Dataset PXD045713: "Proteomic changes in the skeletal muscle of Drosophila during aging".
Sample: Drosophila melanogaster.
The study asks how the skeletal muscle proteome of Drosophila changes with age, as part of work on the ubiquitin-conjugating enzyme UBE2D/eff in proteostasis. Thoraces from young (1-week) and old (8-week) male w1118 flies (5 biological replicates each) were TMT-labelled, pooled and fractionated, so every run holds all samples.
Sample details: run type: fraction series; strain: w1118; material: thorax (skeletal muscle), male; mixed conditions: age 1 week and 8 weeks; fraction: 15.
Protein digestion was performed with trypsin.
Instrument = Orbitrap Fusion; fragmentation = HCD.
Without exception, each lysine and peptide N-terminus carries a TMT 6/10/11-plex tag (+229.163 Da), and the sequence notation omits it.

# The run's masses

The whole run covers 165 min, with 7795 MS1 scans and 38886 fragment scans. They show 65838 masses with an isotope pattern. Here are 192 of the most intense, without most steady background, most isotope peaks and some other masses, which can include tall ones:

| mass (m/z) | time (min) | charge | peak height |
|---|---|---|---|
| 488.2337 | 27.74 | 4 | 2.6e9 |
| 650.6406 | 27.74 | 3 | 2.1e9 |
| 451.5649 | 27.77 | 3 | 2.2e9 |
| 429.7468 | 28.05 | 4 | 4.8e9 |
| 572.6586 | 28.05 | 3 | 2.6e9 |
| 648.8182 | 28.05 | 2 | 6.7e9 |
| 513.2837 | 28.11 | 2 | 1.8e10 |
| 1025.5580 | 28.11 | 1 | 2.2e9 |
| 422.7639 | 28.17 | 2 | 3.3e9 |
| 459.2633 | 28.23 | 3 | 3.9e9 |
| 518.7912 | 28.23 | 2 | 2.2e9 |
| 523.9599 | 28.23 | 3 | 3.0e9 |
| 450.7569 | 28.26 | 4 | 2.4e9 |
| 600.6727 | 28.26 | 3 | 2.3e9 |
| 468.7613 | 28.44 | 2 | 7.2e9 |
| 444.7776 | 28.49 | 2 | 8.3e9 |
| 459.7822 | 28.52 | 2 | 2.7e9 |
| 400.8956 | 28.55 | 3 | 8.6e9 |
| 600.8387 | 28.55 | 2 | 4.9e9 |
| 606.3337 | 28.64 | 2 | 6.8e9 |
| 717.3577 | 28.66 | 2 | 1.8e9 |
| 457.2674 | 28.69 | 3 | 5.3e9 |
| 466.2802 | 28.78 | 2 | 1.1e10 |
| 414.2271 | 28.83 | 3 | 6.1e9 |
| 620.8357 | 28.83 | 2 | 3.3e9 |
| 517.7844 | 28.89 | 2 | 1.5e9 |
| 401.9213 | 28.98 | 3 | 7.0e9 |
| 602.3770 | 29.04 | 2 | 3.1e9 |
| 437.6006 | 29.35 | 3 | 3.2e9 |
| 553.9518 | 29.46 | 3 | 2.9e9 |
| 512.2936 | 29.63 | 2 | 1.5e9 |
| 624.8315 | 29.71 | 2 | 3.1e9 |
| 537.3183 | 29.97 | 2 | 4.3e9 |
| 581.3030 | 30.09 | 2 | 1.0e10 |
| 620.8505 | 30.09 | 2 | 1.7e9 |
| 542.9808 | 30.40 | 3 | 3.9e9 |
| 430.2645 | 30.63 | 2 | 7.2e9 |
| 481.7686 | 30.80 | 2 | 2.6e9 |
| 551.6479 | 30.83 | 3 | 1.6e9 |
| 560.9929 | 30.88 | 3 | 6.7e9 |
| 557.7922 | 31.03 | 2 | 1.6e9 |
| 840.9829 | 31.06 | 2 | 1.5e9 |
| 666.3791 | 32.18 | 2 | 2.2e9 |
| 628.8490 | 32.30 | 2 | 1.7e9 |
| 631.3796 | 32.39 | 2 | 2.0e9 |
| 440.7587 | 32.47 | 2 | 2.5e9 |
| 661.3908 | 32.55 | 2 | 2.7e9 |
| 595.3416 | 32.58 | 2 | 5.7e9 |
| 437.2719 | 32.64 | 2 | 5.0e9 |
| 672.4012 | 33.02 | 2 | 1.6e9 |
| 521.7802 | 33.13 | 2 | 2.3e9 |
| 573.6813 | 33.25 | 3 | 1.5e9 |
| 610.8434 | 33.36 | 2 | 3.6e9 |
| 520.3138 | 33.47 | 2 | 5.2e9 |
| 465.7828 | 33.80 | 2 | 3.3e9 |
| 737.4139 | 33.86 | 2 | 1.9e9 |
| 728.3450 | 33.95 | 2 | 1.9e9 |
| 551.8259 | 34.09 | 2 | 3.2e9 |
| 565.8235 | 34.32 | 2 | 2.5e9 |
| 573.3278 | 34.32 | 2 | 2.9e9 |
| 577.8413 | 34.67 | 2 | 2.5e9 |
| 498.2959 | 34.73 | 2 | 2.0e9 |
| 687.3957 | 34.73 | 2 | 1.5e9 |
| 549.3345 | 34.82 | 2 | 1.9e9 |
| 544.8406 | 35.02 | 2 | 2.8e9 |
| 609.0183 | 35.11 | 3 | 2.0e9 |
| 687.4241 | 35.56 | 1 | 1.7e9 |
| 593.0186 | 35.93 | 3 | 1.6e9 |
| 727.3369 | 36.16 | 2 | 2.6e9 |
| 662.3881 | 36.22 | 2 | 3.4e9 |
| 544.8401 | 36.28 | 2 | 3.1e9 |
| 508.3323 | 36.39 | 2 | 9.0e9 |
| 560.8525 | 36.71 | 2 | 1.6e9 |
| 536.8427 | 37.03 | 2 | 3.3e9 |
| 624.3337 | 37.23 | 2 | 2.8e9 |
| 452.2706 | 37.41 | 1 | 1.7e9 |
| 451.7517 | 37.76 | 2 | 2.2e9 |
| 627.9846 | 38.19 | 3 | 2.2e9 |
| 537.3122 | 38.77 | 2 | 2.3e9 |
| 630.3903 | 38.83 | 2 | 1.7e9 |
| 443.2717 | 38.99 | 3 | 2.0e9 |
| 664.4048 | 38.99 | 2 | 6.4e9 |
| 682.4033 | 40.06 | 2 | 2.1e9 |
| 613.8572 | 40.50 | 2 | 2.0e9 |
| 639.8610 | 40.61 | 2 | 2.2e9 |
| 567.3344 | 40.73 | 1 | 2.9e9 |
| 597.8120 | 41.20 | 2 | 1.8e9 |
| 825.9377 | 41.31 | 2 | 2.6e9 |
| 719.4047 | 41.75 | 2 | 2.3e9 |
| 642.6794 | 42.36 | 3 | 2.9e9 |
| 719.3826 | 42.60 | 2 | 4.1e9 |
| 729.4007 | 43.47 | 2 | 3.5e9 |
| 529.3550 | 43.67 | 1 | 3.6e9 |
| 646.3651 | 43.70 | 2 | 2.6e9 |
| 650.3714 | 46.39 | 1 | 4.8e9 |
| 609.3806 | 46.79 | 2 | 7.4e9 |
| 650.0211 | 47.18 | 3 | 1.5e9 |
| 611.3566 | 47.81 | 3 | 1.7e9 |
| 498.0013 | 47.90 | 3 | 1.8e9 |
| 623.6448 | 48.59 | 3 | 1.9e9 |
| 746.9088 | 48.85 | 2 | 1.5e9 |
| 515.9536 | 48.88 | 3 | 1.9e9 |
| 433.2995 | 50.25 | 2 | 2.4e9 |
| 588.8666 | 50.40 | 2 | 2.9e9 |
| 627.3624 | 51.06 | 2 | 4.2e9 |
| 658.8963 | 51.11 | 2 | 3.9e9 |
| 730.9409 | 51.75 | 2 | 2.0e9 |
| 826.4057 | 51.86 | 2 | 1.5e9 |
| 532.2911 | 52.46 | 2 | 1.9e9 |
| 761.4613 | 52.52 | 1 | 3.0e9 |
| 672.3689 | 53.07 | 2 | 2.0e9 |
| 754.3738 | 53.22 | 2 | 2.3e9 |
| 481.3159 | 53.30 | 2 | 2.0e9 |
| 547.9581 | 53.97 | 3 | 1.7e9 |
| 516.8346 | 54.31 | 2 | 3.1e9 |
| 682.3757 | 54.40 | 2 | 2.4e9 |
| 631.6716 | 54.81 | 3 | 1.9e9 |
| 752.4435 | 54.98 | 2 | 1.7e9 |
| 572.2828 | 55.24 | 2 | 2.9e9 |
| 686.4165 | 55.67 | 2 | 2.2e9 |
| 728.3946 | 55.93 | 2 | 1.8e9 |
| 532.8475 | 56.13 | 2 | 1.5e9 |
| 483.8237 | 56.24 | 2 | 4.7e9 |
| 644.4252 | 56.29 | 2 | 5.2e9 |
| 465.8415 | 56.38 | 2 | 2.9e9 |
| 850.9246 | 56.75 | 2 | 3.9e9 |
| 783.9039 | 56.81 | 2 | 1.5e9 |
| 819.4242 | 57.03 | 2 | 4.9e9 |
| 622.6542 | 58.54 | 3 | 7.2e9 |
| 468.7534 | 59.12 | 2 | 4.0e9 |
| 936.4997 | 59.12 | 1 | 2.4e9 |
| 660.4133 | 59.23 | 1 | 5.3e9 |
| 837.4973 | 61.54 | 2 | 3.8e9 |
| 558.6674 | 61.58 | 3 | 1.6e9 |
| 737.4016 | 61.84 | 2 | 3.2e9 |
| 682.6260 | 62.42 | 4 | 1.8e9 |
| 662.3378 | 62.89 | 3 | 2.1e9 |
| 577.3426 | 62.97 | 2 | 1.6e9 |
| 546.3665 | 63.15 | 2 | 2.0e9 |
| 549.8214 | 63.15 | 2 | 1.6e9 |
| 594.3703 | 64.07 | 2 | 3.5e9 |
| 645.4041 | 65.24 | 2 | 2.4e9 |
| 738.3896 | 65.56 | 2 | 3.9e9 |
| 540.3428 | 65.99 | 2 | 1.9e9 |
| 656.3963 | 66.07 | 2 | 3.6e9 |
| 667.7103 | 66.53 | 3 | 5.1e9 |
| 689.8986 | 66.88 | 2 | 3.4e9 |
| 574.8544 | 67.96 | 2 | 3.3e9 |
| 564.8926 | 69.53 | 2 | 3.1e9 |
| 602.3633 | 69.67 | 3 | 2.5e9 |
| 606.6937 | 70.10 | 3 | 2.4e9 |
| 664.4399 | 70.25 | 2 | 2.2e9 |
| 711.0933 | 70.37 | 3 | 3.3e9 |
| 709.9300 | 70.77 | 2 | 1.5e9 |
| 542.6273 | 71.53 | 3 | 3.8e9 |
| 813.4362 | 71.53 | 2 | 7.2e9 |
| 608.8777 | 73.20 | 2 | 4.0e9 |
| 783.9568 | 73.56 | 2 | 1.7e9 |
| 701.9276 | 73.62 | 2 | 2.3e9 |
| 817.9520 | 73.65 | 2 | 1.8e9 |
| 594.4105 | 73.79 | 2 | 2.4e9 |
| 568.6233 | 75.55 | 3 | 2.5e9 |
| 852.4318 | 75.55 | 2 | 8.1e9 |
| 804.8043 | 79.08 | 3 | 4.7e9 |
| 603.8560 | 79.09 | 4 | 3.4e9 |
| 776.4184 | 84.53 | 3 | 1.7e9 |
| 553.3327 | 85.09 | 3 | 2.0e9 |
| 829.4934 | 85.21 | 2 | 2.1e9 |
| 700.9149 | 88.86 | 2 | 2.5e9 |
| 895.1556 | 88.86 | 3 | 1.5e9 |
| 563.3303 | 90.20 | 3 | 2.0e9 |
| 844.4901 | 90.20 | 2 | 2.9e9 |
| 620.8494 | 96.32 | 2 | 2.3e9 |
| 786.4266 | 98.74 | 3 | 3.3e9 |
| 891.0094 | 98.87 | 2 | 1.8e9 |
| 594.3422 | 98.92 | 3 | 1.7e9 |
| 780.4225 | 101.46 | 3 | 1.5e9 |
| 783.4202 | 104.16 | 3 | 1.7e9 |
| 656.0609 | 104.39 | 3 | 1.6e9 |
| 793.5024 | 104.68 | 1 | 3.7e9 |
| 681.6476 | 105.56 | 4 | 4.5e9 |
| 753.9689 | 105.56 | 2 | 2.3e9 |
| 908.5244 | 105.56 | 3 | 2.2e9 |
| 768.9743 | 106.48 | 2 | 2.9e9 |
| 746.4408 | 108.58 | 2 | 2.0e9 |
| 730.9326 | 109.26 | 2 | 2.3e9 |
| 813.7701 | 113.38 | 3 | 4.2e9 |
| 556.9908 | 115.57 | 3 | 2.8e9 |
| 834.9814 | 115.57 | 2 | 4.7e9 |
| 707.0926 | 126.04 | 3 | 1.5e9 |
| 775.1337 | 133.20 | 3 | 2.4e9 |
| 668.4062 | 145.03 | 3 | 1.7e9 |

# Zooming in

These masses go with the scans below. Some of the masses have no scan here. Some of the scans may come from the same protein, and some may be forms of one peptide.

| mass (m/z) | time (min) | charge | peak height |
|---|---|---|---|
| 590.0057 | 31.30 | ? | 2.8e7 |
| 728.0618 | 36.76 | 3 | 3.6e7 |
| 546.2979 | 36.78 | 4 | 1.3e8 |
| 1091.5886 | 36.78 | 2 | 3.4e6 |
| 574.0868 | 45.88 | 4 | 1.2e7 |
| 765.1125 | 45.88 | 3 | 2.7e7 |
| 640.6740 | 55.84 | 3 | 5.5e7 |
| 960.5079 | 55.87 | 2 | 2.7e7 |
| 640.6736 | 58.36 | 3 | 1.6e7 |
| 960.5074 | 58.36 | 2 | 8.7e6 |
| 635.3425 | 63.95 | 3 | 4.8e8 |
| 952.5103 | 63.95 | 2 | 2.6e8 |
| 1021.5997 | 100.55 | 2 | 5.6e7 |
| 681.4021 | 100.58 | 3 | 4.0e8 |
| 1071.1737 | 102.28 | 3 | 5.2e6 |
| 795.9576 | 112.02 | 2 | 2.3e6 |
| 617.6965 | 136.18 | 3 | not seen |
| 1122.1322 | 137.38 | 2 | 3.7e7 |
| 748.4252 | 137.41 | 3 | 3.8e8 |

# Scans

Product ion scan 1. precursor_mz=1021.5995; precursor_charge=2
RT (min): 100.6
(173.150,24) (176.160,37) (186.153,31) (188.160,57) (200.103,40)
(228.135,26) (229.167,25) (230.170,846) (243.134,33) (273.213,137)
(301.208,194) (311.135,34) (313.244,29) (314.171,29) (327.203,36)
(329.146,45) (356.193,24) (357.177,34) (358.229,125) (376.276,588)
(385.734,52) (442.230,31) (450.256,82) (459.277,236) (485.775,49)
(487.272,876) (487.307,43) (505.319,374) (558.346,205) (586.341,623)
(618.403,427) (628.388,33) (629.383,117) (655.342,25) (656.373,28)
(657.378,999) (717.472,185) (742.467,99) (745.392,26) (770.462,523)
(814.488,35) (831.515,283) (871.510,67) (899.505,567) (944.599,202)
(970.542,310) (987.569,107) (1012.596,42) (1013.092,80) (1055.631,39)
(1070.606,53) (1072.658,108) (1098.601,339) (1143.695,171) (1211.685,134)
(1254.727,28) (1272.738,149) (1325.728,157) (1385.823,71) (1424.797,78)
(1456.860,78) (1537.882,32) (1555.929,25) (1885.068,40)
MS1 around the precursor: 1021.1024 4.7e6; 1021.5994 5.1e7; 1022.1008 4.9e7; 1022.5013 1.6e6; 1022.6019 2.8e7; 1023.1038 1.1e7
Explained peaks: 376.276 (y1), 505.319 (y2), 618.403 (y3), 717.472 (y4), 831.515 (y5), 944.599 (y6), 1072.658 (y7), 1143.695 (y8), 1272.738 (y9), 1385.823 (y10), 1456.860 (y11), 1555.929 (y12), 301.208 (b1), 358.229 (b2), 487.272 (b3), 586.341 (b4), 657.378 (b5), 770.462 (b6), 899.505 (b7), 970.542 (b8), 1098.601 (b9), 1211.685 (b10), 1325.728 (b11), 1424.797 (b12), 1537.882 (b13), 487.307 (y2-H2O), 814.488 (y5-NH3), 1055.631 (y7-NH3), 1254.727 (y9-H2O), 273.213 (a1), 459.277 (a3), 558.346 (a4), 629.383 (a5), 742.467 (a6), 871.510 (a7), 1070.606 (a9), 1012.596 (parent-H2O(2+)), 1013.092 (parent-NH3(2+)), 200.103 (int. AQ), 228.135 (int. LN), 243.134 (int. IE), 311.135 (int. EAQ-H2O), 314.171 (int. AIE), 327.203 (int. LNV), 329.146 (int. EAQ), 356.193 (int. QLN), 357.177 (int. GEVA), 442.230 (int. IEAQ), 230.170 (cleaved tag)
Best match: AGEVAIEAQLNVLEK
Confidence in the match: near certain

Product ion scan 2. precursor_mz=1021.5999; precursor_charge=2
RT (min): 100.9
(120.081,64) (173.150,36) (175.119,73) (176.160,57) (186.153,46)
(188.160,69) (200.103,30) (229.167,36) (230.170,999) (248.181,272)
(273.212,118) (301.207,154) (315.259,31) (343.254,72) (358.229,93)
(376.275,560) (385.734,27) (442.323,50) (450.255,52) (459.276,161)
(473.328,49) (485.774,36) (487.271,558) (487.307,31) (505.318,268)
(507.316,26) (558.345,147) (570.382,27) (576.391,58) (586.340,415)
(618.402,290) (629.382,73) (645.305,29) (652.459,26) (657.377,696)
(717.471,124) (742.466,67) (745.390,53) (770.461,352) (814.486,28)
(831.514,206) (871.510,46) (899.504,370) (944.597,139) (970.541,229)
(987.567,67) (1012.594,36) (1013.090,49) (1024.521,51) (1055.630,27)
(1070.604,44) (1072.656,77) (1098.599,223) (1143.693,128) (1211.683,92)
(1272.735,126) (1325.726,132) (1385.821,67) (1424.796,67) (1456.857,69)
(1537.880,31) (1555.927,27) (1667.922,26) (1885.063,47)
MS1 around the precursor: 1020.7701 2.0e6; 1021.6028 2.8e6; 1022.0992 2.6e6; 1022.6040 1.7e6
The same precursor as scan 1 and at about the same time. Recurring here: that scan's y5, y6, y7, y8, y9, y10, y11 and y12.
Explained peaks: 376.275 (y1), 505.318 (y2), 618.402 (y3), 717.471 (y4), 831.514 (y5), 944.597 (y6), 1072.656 (y7), 1143.693 (y8), 1272.735 (y9), 1385.821 (y10), 1456.857 (y11), 1555.927 (y12), 301.207 (b1), 358.229 (b2), 487.271 (b3), 586.340 (b4), 657.377 (b5), 770.461 (b6), 899.504 (b7), 970.541 (b8), 1098.599 (b9), 1211.683 (b10), 1325.726 (b11), 1424.796 (b12), 1537.880 (b13), 487.307 (y2-H2O), 814.486 (y5-NH3), 1055.630 (y7-NH3), 273.212 (a1), 459.276 (a3), 558.345 (a4), 629.382 (a5), 742.466 (a6), 871.510 (a7), 1070.604 (a9), 1012.594 (parent-H2O(2+)), 1013.090 (parent-NH3(2+)), 200.103 (int. AQ), 230.170 (cleaved tag)
Best match: AGEVAIEAQLNVLEK
Confidence in the match: near certain

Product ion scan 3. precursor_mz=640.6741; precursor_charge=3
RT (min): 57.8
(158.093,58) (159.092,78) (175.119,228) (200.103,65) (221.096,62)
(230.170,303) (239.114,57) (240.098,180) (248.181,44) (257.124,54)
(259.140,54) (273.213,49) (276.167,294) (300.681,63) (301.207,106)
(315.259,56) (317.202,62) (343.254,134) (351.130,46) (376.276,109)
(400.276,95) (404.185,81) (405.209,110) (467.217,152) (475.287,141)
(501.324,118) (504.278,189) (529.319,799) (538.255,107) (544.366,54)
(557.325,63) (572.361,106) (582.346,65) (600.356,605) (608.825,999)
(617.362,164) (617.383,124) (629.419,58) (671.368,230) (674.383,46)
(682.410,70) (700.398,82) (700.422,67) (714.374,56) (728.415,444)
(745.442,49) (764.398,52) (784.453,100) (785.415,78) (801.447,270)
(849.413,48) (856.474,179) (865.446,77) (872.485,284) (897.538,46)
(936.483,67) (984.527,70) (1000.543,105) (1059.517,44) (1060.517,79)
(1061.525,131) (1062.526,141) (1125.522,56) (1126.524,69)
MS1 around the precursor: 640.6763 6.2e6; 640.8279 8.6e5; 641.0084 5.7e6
Explained peaks: 175.119 (y1), 276.167 (y2), 405.209 (y3), 504.278 (y4), 617.362 (y5), 764.398 (y6), 865.446 (y7), 936.483 (y8), 343.254 (b1), 400.276 (b2), 529.319 (b3), 600.356 (b4), 728.415 (b5), 856.474 (b6), 984.527 (b7), 158.093 (y1-NH3), 259.140 (y2-NH3), 700.398 (y6-CH4SO), 801.447 (y7-CH4SO), 872.485 (y8-CH4SO), 1000.543 (y9-CH4SO), 582.346 (b4-H2O), 315.259 (a1), 501.324 (a3), 572.361 (a4), 700.422 (a5), 200.103 (int. AQ), 257.124 (int. QQ), 230.170 (cleaved tag)
Best match: LGEAQQQATM[+15.9949]IVETR
Confidence in the match: near certain

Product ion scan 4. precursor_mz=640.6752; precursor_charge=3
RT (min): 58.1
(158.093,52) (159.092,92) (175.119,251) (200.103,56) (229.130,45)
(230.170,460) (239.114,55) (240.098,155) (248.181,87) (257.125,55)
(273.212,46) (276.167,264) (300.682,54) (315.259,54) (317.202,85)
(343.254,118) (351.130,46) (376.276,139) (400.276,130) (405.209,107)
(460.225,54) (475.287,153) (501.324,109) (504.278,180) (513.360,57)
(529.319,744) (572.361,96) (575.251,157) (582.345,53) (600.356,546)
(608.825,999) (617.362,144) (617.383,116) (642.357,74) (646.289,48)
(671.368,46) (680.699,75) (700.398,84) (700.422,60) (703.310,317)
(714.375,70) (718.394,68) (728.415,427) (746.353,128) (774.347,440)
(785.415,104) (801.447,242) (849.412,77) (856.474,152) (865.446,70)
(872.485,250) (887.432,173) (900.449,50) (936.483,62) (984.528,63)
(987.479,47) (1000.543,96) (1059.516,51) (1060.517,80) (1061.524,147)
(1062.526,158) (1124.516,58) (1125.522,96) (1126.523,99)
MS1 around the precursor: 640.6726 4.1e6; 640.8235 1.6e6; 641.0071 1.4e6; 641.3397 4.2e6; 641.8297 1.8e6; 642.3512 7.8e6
Same precursor as scan 3 and at about the same time. The peaks in common include that scan's b7, y1, y2, y3, y4, y5, y7 and y8.
Explained peaks: 175.119 (y1), 276.167 (y2), 405.209 (y3), 504.278 (y4), 617.362 (y5), 865.446 (y7), 936.483 (y8), 343.254 (b1), 400.276 (b2), 529.319 (b3), 600.356 (b4), 728.415 (b5), 856.474 (b6), 984.528 (b7), 158.093 (y1-NH3), 700.398 (y6-CH4SO), 801.447 (y7-CH4SO), 872.485 (y8-CH4SO), 1000.543 (y9-CH4SO), 582.345 (b4-H2O), 315.259 (a1), 501.324 (a3), 572.361 (a4), 700.422 (a5), 230.170 (cleaved tag)
Best match: LGEAQQQATM[+15.9949]IVETR
Confidence in the match: near certain

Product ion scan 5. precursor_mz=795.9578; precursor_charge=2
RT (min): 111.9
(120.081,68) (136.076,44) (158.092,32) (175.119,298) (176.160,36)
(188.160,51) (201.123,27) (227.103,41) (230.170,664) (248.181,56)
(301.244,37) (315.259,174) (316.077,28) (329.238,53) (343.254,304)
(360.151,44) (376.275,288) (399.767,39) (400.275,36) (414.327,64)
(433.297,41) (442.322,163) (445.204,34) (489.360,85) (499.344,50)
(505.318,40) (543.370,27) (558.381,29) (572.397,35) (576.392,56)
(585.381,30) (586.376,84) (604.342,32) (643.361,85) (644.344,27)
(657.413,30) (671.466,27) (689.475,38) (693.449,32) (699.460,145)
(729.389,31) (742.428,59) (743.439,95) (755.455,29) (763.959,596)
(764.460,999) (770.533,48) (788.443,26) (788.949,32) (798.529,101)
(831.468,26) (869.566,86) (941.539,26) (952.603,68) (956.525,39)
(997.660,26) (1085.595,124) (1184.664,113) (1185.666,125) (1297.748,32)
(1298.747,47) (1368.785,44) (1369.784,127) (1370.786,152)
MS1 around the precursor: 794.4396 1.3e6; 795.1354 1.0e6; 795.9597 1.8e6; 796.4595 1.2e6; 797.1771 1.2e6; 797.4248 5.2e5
Explained peaks: 175.119 (y1), 343.254 (b1), 442.322 (b2), 499.344 (b3), 586.376 (b4), 699.460 (b5), 798.529 (b6), 869.566 (b7), 158.092 (y1-NH3), 360.151 (y3-NH3), 729.389 (y7-CH4SO), 941.539 (y9-CH4SO), 1085.595 (y11-CH4SO), 1184.664 (y12-CH4SO), 952.603 (b8-CH4SO), 315.259 (a1), 414.327 (a2), 558.381 (a4), 671.466 (a5), 770.533 (a6), 763.959 (parent-CH4SO(2+)), 230.170 (cleaved tag), 764.460 (parent-CH4SO(2+) M+1), 1185.666 (y12-CH4SO M+1)
Best match: LVGSLVAM[+15.9949]VVSDR
Confidence in the match: near certain

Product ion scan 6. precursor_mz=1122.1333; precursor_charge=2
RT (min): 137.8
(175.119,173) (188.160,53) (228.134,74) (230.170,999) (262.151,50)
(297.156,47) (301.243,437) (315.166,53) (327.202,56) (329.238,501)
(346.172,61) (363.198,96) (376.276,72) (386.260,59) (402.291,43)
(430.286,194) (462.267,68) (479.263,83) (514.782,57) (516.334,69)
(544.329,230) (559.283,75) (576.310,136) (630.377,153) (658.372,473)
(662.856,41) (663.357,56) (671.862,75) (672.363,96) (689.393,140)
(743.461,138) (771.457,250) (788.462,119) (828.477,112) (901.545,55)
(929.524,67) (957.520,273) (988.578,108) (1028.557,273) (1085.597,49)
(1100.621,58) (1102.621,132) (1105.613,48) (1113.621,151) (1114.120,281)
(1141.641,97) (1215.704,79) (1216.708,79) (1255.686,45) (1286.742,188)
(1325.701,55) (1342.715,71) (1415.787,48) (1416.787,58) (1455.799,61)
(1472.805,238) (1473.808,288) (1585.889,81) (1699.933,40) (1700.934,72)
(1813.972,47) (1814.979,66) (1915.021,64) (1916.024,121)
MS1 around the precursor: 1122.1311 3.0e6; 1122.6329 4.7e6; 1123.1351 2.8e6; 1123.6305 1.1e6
Explained peaks: 175.119 (y1), 262.151 (y2), 363.198 (y3), 462.267 (y4), 576.310 (y5), 689.393 (y6), 788.462 (y7), 901.545 (y8), 988.578 (y9), 1102.621 (y10), 1215.704 (y11), 1286.742 (y12), 1415.787 (y13), 1472.805 (y14), 1585.889 (y15), 1699.933 (y16), 1813.972 (y17), 1915.021 (y18), 329.238 (b1), 430.286 (b2), 544.329 (b3), 658.372 (b4), 771.457 (b5), 828.477 (b6), 957.520 (b7), 1028.557 (b8), 1141.641 (b9), 1255.686 (b10), 1342.715 (b11), 1455.799 (b12), 346.172 (y3-NH3), 559.283 (y5-NH3), 672.363 (y6-NH3), 1085.597 (y10-NH3), 301.243 (a1), 402.291 (a2), 516.334 (a3), 630.377 (a4), 743.461 (a5), 929.524 (a7), 1113.621 (parent-NH3(2+)), 228.134 (int. NL), 297.156 (int. INS-H2O), 315.166 (int. INS), 327.202 (int. VLN), 230.170 (cleaved tag), 1114.120 (parent-NH3(2+) M+1), 1216.708 (y11 M+1), 1416.787 (y13 M+1), 1473.808 (y14 M+1), 1700.934 (y16 M+1), 1814.979 (y17 M+1), 1916.024 (y18 M+1)
Best match: VTNNLGEAINSIVLNVTSR
Confidence in the match: near certain

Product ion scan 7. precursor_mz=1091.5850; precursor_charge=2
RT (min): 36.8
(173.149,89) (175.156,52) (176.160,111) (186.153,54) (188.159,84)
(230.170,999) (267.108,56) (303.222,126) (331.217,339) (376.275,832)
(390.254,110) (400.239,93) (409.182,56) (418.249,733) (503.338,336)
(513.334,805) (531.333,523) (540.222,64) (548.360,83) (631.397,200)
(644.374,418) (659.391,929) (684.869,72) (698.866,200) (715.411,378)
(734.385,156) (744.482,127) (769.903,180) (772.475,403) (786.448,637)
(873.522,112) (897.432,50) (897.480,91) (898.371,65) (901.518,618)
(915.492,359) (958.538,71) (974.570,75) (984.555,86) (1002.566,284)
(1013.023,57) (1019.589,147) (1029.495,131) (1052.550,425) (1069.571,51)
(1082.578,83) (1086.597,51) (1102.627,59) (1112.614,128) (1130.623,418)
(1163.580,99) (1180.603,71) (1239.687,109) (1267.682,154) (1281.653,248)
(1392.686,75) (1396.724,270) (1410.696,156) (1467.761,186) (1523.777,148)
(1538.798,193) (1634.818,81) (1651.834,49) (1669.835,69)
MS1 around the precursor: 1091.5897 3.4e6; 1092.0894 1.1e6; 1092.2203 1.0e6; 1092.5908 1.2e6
Explained peaks: 376.275 (y1), 513.334 (y2), 644.374 (y3), 715.411 (y4), 786.448 (y5), 915.492 (y6), 1052.550 (y7), 1180.603 (y8), 1281.653 (y9), 1410.696 (y10), 1523.777 (y11), 1651.834 (y12), 331.217 (b1), 418.249 (b2), 531.333 (b3), 659.391 (b4), 772.475 (b5), 901.518 (b6), 1002.566 (b7), 1130.623 (b8), 1267.682 (b9), 1396.724 (b10), 698.866 (b10(2+)), 1467.761 (b11), 734.385 (b11(2+)), 1538.798 (b12), 769.903 (b12(2+)), 1669.835 (b13), 897.480 (y6-H2O), 1163.580 (y8-NH3), 1392.686 (y10-H2O), 1634.818 (y12-NH3), 400.239 (b2-H2O), 984.555 (b7-H2O), 1112.614 (b8-H2O), 303.222 (a1), 390.254 (a2), 503.338 (a3), 631.397 (a4), 744.482 (a5), 873.522 (a6), 974.570 (a7), 1102.627 (a8), 1239.687 (a9), 1082.578 (parent-H2O(2+)), 267.108 (int. HE), 409.182 (int. HEAA), 230.170 (cleaved tag)
Best match: TSIQLETQHEAAMHK
Confidence in the match: near certain

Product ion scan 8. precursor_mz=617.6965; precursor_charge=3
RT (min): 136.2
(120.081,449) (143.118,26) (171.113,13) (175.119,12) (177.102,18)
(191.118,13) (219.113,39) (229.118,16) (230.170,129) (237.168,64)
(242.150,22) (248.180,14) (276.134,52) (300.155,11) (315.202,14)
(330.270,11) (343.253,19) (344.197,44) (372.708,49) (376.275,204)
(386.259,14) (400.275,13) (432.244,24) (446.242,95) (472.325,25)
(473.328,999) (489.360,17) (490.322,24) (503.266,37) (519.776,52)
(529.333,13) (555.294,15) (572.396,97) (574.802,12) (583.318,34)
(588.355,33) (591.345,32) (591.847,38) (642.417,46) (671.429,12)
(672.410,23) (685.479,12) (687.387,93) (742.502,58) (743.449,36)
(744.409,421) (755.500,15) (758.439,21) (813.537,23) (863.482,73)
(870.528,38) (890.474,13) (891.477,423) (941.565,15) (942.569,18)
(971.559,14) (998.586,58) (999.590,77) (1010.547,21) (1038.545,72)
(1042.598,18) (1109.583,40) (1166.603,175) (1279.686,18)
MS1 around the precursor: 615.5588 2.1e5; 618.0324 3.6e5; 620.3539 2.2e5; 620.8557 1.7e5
Explained peaks: 376.275 (y1), 473.328 (y2), 237.168 (y2(2+)), 572.396 (y3), 685.479 (y4), 742.502 (y5), 813.537 (y6), 446.242 (b2), 503.266 (b3), 687.387 (b5), 744.409 (b6), 891.477 (b7), 1038.545 (b8), 1109.583 (b9), 1166.603 (b10), 1279.686 (b11), 863.482 (a7), 1010.547 (a8), 143.118 (int. GI-CO), 171.113 (int. GI), 191.118 (int. FA-CO), 219.113 (int. FA), 242.150 (int. GIA), 276.134 (int. AGF), 300.155 (int. EGI), 120.081 (Imm-F), 230.170 (cleaved tag)
Best match: SEGIAGFFAGLVPK
Confidence in the match: near certain

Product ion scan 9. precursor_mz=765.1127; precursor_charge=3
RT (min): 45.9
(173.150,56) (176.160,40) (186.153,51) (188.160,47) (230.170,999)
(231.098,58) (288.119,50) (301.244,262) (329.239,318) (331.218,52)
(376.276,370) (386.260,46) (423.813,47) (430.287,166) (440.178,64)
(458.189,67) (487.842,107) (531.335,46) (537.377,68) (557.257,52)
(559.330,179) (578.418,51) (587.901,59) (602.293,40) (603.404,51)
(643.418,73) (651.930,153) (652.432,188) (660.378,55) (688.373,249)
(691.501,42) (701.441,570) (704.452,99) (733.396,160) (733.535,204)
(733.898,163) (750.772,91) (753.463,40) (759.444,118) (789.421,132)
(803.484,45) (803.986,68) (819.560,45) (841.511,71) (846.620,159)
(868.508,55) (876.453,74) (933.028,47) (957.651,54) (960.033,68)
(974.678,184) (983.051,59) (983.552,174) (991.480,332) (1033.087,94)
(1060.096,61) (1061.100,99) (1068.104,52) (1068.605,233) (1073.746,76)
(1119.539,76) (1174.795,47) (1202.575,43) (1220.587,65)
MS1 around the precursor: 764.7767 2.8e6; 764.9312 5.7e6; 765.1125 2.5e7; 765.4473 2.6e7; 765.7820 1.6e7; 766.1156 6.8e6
Explained peaks: 376.276 (y1), 733.535 (y2), 846.620 (y3), 423.813 (y3(2+)), 974.678 (y4), 487.842 (y4(2+)), 1073.746 (y5), 537.377 (y5(2+)), 1174.795 (y6), 587.901 (y6(2+)), 651.930 (y7(2+)), 803.484 (y10(2+)), 983.051 (y13(2+)), 329.239 (b1), 430.287 (b2), 559.330 (b3), 688.373 (b4), 789.421 (b5), 876.453 (b6), 991.480 (b7), 1119.539 (b8), 1220.587 (b9), 957.651 (y4-NH3), 643.418 (y7-NH3(2+)), 1202.575 (b9-H2O), 301.244 (a1), 531.335 (a3), 660.378 (a4), 759.444 (parent-NH3(3+)), 231.098 (int. TE), 230.170 (cleaved tag), 652.432 (y7(2+) M+1), 803.986 (y10(2+) M+1)
Best match: VTEETSDQTVQLKK
Confidence in the match: near certain

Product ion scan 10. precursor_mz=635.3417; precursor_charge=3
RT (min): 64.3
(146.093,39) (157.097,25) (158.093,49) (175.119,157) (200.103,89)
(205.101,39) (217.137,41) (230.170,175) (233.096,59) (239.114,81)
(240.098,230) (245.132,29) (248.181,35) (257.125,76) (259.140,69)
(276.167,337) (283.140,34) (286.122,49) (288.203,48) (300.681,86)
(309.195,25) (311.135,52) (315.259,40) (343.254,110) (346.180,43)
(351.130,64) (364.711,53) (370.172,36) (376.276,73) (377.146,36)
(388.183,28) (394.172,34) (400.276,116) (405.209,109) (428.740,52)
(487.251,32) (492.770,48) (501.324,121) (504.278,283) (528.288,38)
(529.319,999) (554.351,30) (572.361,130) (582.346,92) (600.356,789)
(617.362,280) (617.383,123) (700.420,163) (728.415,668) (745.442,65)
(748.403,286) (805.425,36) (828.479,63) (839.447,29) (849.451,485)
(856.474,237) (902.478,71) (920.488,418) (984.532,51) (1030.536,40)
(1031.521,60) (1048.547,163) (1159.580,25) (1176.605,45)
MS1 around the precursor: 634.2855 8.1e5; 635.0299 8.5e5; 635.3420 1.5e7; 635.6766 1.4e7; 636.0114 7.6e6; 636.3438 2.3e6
Compared with scan 3, the neutral mass is about 16.00 Da lighter. Recurring here: that scan's b5, b6, b7, y1, y2, y3, y4 and y5. Shifted by that mass: scan 3's y6 to 748.403, y7 to 849.451, y8 to 920.488.
Explained peaks: 175.119 (y1), 276.167 (y2), 405.209 (y3), 504.278 (y4), 617.362 (y5), 748.403 (y6), 849.451 (y7), 920.488 (y8), 1048.547 (y9), 1176.605 (y10), 343.254 (b1), 400.276 (b2), 529.319 (b3), 600.356 (b4), 728.415 (b5), 856.474 (b6), 984.532 (b7), 158.093 (y1-NH3), 259.140 (y2-NH3), 388.183 (y3-NH3), 487.251 (y4-NH3), 902.478 (y8-H2O), 1030.536 (y9-H2O), 1031.521 (y9-NH3), 1159.580 (y10-NH3), 582.346 (b4-H2O), 839.447 (b6-NH3), 315.259 (a1), 501.324 (a3), 572.361 (a4), 700.420 (a5), 828.479 (a6), 200.103 (int. AQ), 205.101 (int. TM-CO), 217.137 (int. MI-CO), 233.096 (int. TM), 245.132 (int. MI), 257.125 (int. QQ), 346.180 (int. TMI), 230.170 (cleaved tag)
Best match: LGEAQQQATMIVETR
Confidence in the match: near certain

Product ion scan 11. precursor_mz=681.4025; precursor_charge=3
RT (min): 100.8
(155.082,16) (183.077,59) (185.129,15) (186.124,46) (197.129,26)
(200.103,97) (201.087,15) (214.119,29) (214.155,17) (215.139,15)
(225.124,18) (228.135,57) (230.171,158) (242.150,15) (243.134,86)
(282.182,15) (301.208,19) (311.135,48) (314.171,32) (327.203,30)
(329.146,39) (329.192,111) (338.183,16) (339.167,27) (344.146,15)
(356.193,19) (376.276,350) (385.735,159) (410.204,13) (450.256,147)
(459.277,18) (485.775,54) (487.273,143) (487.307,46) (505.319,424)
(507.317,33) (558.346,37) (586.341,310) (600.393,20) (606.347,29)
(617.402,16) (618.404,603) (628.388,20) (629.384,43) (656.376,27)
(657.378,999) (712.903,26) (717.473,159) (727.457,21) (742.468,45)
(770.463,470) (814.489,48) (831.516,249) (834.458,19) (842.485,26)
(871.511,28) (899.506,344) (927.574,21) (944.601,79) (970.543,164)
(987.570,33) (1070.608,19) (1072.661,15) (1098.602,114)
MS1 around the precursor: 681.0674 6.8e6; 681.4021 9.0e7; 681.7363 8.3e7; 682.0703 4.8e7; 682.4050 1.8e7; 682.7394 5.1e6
Same neutral mass as scan 2, in a different charge state and at about the same time. Recurring here: that scan's b9, y1, y2, y3, y4, y5, y6 and y7.
Explained peaks: 376.276 (y1), 505.319 (y2), 618.404 (y3), 717.473 (y4), 831.516 (y5), 944.601 (y6), 1072.661 (y7), 301.208 (b1), 487.273 (b3), 586.341 (b4), 657.378 (b5), 770.463 (b6), 899.506 (b7), 970.543 (b8), 1098.602 (b9), 487.307 (y2-H2O), 600.393 (y3-H2O), 814.489 (y5-NH3), 927.574 (y6-NH3), 459.277 (a3), 558.346 (a4), 629.384 (a5), 742.468 (a6), 871.511 (a7), 1070.608 (a9), 183.077 (int. EA-H2O), 185.129 (int. AI), 186.124 (int. NV-CO), 200.103 (int. AQ), 201.087 (int. EA), 214.119 (int. NV), 214.155 (int. QL-CO), 215.139 (int. IE-CO), 225.124 (int. IE-H2O), 228.135 (int. LN), 242.150 (int. QL), 243.134 (int. IE), 311.135 (int. EAQ-H2O), 314.171 (int. AIE), 327.203 (int. LNV), 329.146 (int. EAQ), 356.193 (int. QLN), 230.171 (cleaved tag)
Best match: AGEVAIEAQLNVLEK
Confidence in the match: near certain

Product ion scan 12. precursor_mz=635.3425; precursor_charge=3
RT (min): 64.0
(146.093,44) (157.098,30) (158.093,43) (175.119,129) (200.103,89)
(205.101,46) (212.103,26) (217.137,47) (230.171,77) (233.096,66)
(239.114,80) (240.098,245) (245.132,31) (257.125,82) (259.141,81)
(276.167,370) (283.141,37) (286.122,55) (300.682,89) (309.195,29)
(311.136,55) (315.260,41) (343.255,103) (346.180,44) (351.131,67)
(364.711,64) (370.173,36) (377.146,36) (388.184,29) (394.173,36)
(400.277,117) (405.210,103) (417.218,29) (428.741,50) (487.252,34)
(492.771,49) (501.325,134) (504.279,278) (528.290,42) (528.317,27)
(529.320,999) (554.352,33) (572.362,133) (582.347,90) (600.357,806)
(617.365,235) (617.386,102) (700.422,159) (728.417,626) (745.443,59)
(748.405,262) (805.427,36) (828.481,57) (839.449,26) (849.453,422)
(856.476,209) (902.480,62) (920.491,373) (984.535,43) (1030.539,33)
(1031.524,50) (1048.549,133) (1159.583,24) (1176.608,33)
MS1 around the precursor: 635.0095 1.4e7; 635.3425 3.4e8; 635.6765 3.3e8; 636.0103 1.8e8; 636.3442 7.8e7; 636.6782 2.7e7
Same precursor as scan 10 and at about the same time. The peaks in common include scan 10's y3, y4, y5, y6, y7, y8, y9 and y10.
Explained peaks: 175.119 (y1), 276.167 (y2), 405.210 (y3), 504.279 (y4), 617.365 (y5), 748.405 (y6), 849.453 (y7), 920.491 (y8), 1048.549 (y9), 1176.608 (y10), 343.255 (b1), 400.277 (b2), 529.320 (b3), 600.357 (b4), 728.417 (b5), 856.476 (b6), 984.535 (b7), 158.093 (y1-NH3), 259.141 (y2-NH3), 388.184 (y3-NH3), 487.252 (y4-NH3), 902.480 (y8-H2O), 1030.539 (y9-H2O), 1031.524 (y9-NH3), 1159.583 (y10-NH3), 582.347 (b4-H2O), 839.449 (b6-NH3), 315.260 (a1), 501.325 (a3), 572.362 (a4), 700.422 (a5), 828.481 (a6), 200.103 (int. AQ), 205.101 (int. TM-CO), 217.137 (int. MI-CO), 233.096 (int. TM), 245.132 (int. MI), 257.125 (int. QQ), 346.180 (int. TMI), 417.218 (int. ATMI), 230.171 (cleaved tag)
Best match: LGEAQQQATMIVETR
Confidence in the match: near certain

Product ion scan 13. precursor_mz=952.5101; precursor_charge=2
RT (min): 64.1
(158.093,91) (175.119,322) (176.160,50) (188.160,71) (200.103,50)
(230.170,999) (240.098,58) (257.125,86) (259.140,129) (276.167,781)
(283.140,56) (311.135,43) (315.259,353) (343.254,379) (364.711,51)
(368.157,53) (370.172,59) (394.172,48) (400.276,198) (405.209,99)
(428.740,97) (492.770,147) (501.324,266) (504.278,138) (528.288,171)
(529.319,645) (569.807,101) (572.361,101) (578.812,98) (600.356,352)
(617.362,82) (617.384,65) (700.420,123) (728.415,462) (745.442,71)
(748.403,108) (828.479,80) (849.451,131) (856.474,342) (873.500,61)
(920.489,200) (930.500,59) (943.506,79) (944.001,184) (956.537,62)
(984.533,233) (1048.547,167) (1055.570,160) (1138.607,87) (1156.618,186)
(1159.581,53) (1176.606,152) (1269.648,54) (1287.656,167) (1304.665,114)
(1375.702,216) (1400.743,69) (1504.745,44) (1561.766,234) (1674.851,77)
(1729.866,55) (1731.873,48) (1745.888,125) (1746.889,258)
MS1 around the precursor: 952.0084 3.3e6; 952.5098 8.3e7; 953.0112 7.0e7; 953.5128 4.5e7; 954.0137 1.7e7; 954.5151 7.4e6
The same neutral mass as scan 12, at another charge and at about the same time. Recurring here: that scan's y3, y4, y5, y6, y7, y8, y9 and y10.
Explained peaks: 175.119 (y1), 276.167 (y2), 405.209 (y3), 504.278 (y4), 617.362 (y5), 748.403 (y6), 849.451 (y7), 920.489 (y8), 1048.547 (y9), 1176.606 (y10), 1304.665 (y11), 1375.702 (y12), 1504.745 (y13), 1561.766 (y14), 343.254 (b1), 400.276 (b2), 529.319 (b3), 600.356 (b4), 728.415 (b5), 856.474 (b6), 984.533 (b7), 1055.570 (b8), 1156.618 (b9), 1287.656 (b10), 1400.743 (b11), 158.093 (y1-NH3), 259.140 (y2-NH3), 1159.581 (y10-NH3), 1138.607 (b9-H2O), 1269.648 (b10-H2O), 315.259 (a1), 501.324 (a3), 572.361 (a4), 700.420 (a5), 828.479 (a6), 956.537 (a7), 943.506 (parent-H2O(2+)), 944.001 (parent-NH3(2+)), 200.103 (int. AQ), 257.125 (int. QQ), 230.170 (cleaved tag)
Best match: LGEAQQQATMIVETR
Confidence in the match: near certain

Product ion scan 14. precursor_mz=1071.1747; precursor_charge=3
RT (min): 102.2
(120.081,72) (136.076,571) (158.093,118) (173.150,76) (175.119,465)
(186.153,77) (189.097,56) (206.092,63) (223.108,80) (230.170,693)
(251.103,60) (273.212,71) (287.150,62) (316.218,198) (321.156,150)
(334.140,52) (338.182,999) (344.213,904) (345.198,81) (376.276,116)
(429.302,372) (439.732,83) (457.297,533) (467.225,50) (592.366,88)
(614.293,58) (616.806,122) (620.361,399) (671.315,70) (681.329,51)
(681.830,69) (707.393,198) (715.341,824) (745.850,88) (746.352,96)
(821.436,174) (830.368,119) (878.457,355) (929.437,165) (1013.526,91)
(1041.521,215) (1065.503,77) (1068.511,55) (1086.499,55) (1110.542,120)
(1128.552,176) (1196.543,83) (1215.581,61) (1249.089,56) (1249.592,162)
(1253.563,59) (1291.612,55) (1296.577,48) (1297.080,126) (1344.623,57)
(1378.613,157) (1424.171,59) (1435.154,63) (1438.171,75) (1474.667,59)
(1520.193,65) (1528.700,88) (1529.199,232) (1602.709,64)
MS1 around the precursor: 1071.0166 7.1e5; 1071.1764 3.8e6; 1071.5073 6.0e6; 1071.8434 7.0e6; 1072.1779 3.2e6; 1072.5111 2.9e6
Explained peaks: 175.119 (y1), 338.182 (y2), 467.225 (y3), 614.293 (y4), 715.341 (y5), 830.368 (y6), 929.437 (y7), 616.806 (y9(2+)), 681.329 (y10(2+)), 745.850 (y11(2+)), 1296.577 (y21(2+)), 344.213 (b1), 457.297 (b2), 620.361 (b3), 707.393 (b4), 821.436 (b5), 878.457 (b6), 1041.521 (b7), 1128.552 (b8), 1291.612 (b9), 1249.089 (b19(2+)), 158.093 (y1-NH3), 321.156 (y2-NH3), 1068.511 (y8-NH3), 1215.581 (y9-NH3), 1344.623 (y10-NH3), 1602.709 (y12-NH3), 1110.542 (b8-H2O), 316.218 (a1), 429.302 (a2), 592.366 (a3), 1013.526 (a7), 1065.503 (parent-NH3(3+)), 223.108 (int. YS-CO), 251.103 (int. YS), 120.081 (Imm-F), 136.076 (Imm-Y), 230.170 (cleaved tag), 681.830 (y10(2+) M+1), 746.352 (y11(2+) M+1), 1249.592 (b19(2+) M+1), 1297.080 (y21(2+) M+1)
Best match: NIYSNGYSYTSIEEEFRVDTFEYR
Confidence in the match: near certain

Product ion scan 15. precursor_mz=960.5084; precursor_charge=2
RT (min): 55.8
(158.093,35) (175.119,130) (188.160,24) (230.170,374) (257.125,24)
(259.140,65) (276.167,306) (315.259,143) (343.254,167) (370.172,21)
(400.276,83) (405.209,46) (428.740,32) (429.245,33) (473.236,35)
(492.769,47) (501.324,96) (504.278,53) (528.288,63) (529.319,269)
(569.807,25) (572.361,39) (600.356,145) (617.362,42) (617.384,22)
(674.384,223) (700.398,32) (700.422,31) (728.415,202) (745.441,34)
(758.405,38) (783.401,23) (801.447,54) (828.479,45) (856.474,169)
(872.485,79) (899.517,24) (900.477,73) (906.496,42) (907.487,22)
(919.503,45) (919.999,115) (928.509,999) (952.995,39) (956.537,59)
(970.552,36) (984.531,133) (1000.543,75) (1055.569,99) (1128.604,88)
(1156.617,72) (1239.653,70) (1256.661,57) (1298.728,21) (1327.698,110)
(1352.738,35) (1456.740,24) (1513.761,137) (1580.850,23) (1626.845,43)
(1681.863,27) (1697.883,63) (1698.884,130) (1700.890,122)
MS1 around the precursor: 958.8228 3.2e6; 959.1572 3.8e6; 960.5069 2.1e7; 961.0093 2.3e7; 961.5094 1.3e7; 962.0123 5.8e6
Same neutral mass as scan 4, in a different charge state, but 2 min earlier. Recurring here: scan 4's b5, b6, b7, y1, y2, y3, y4 and y5.
Explained peaks: 175.119 (y1), 276.167 (y2), 405.209 (y3), 504.278 (y4), 617.362 (y5), 343.254 (b1), 400.276 (b2), 529.319 (b3), 600.356 (b4), 728.415 (b5), 856.474 (b6), 984.531 (b7), 1055.569 (b8), 1156.617 (b9), 158.093 (y1-NH3), 259.140 (y2-NH3), 700.398 (y6-CH4SO), 801.447 (y7-CH4SO), 872.485 (y8-CH4SO), 1000.543 (y9-CH4SO), 1128.604 (y10-CH4SO), 1256.661 (y11-CH4SO), 1327.698 (y12-CH4SO), 1456.740 (y13-CH4SO), 1513.761 (y14-CH4SO), 1239.653 (b10-CH4SO), 1352.738 (b11-CH4SO), 1580.850 (b13-CH4SO), 1626.845 (b13-H2O), 315.259 (a1), 501.324 (a3), 572.361 (a4), 700.422 (a5), 828.479 (a6), 956.537 (a7), 928.509 (parent-CH4SO(2+)), 230.170 (cleaved tag)
Best match: LGEAQQQATM[+15.9949]IVETR
Confidence in the match: near certain

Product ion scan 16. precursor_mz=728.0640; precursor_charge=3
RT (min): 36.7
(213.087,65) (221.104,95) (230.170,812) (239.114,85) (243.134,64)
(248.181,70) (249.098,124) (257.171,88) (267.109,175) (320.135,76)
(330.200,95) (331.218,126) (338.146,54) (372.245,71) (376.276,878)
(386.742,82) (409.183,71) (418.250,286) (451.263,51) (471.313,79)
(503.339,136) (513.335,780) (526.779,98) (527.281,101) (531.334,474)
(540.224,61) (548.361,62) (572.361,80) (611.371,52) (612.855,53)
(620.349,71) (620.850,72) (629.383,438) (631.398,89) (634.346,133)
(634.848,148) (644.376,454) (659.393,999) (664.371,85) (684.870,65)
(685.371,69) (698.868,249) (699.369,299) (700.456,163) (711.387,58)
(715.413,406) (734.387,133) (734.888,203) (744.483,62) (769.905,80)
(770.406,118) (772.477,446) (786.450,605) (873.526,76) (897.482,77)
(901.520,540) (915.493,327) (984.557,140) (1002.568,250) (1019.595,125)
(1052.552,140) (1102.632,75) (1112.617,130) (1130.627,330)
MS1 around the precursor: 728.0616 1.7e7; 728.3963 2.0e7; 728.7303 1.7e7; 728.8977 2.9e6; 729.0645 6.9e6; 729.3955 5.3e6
The same neutral mass as scan 7, in a different charge state and at about the same time. Shared peaks include scan 7's b12(2+), y1, y2, y3, y4, y5, y6 and y7.
Explained peaks: 376.276 (y1), 513.335 (y2), 257.171 (y2(2+)), 644.376 (y3), 715.413 (y4), 786.450 (y5), 915.493 (y6), 1052.552 (y7), 526.779 (y7(2+)), 331.218 (b1), 418.250 (b2), 531.334 (b3), 659.393 (b4), 772.477 (b5), 901.520 (b6), 1002.568 (b7), 1130.627 (b8), 634.346 (b9(2+)), 698.868 (b10(2+)), 734.387 (b11(2+)), 769.905 (b12(2+)), 897.482 (y6-H2O), 984.557 (b7-H2O), 1112.617 (b8-H2O), 503.339 (a3), 631.398 (a4), 744.483 (a5), 873.526 (a6), 1102.632 (a8), 239.114 (int. HE-CO), 243.134 (int. LE), 249.098 (int. HE-H2O), 267.109 (int. HE), 320.135 (int. HEA-H2O), 338.146 (int. HEA), 409.183 (int. HEAA), 230.170 (cleaved tag), 527.281 (y7(2+) M+1), 634.848 (b9(2+) M+1), 699.369 (b10(2+) M+1), 734.888 (b11(2+) M+1), 770.406 (b12(2+) M+1)
Best match: TSIQLETQHEAAMHK
Confidence in the match: near certain

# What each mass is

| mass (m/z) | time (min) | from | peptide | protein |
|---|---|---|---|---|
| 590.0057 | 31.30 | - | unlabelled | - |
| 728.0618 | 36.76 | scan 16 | TSIQLETQHEAAMHK | sls |
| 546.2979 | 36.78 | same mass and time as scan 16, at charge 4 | TSIQLETQHEAAMHK | sls |
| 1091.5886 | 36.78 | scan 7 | TSIQLETQHEAAMHK | sls |
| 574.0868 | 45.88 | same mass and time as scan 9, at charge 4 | VTEETSDQTVQLKK | a variant or close relative of sls |
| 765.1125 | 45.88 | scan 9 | VTEETSDQTVQLKK | a variant or close relative of sls |
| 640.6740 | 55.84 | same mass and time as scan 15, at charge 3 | LGEAQQQATM[+15.9949]IVETR | sls |
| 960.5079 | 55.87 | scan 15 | LGEAQQQATM[+15.9949]IVETR | sls |
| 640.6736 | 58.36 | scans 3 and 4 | LGEAQQQATM[+15.9949]IVETR | sls |
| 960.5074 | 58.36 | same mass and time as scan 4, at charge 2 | LGEAQQQATM[+15.9949]IVETR | sls |
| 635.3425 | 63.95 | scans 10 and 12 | LGEAQQQATMIVETR | sls |
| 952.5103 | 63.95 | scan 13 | LGEAQQQATMIVETR | sls |
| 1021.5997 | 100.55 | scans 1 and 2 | AGEVAIEAQLNVLEK | sls |
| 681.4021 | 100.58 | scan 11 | AGEVAIEAQLNVLEK | sls |
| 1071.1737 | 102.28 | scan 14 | NIYSNGYSYTSIEEEFRVDTFEYR | sls |
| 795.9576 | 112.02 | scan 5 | LVGSLVAM[+15.9949]VVSDR | Mtch |
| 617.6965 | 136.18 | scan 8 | SEGIAGFFAGLVPK | Mtch |
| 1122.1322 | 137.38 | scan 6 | VTNNLGEAINSIVLNVTSR | sls |
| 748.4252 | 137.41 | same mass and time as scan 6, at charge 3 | VTNNLGEAINSIVLNVTSR | sls |

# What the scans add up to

- Scans 1, 2, 3, 4, 6, 7, 9, 10, 11, 12, 13, 14, 15 and 16: 6 peptides of Titin (sls, Q9I7U4) or of its close relatives.
- Scans 5 and 8: 2 peptides of LD43650p (Mtch, Q9V3Y4). These scans cover residues 91-103 and 183-196 of its 316 residues.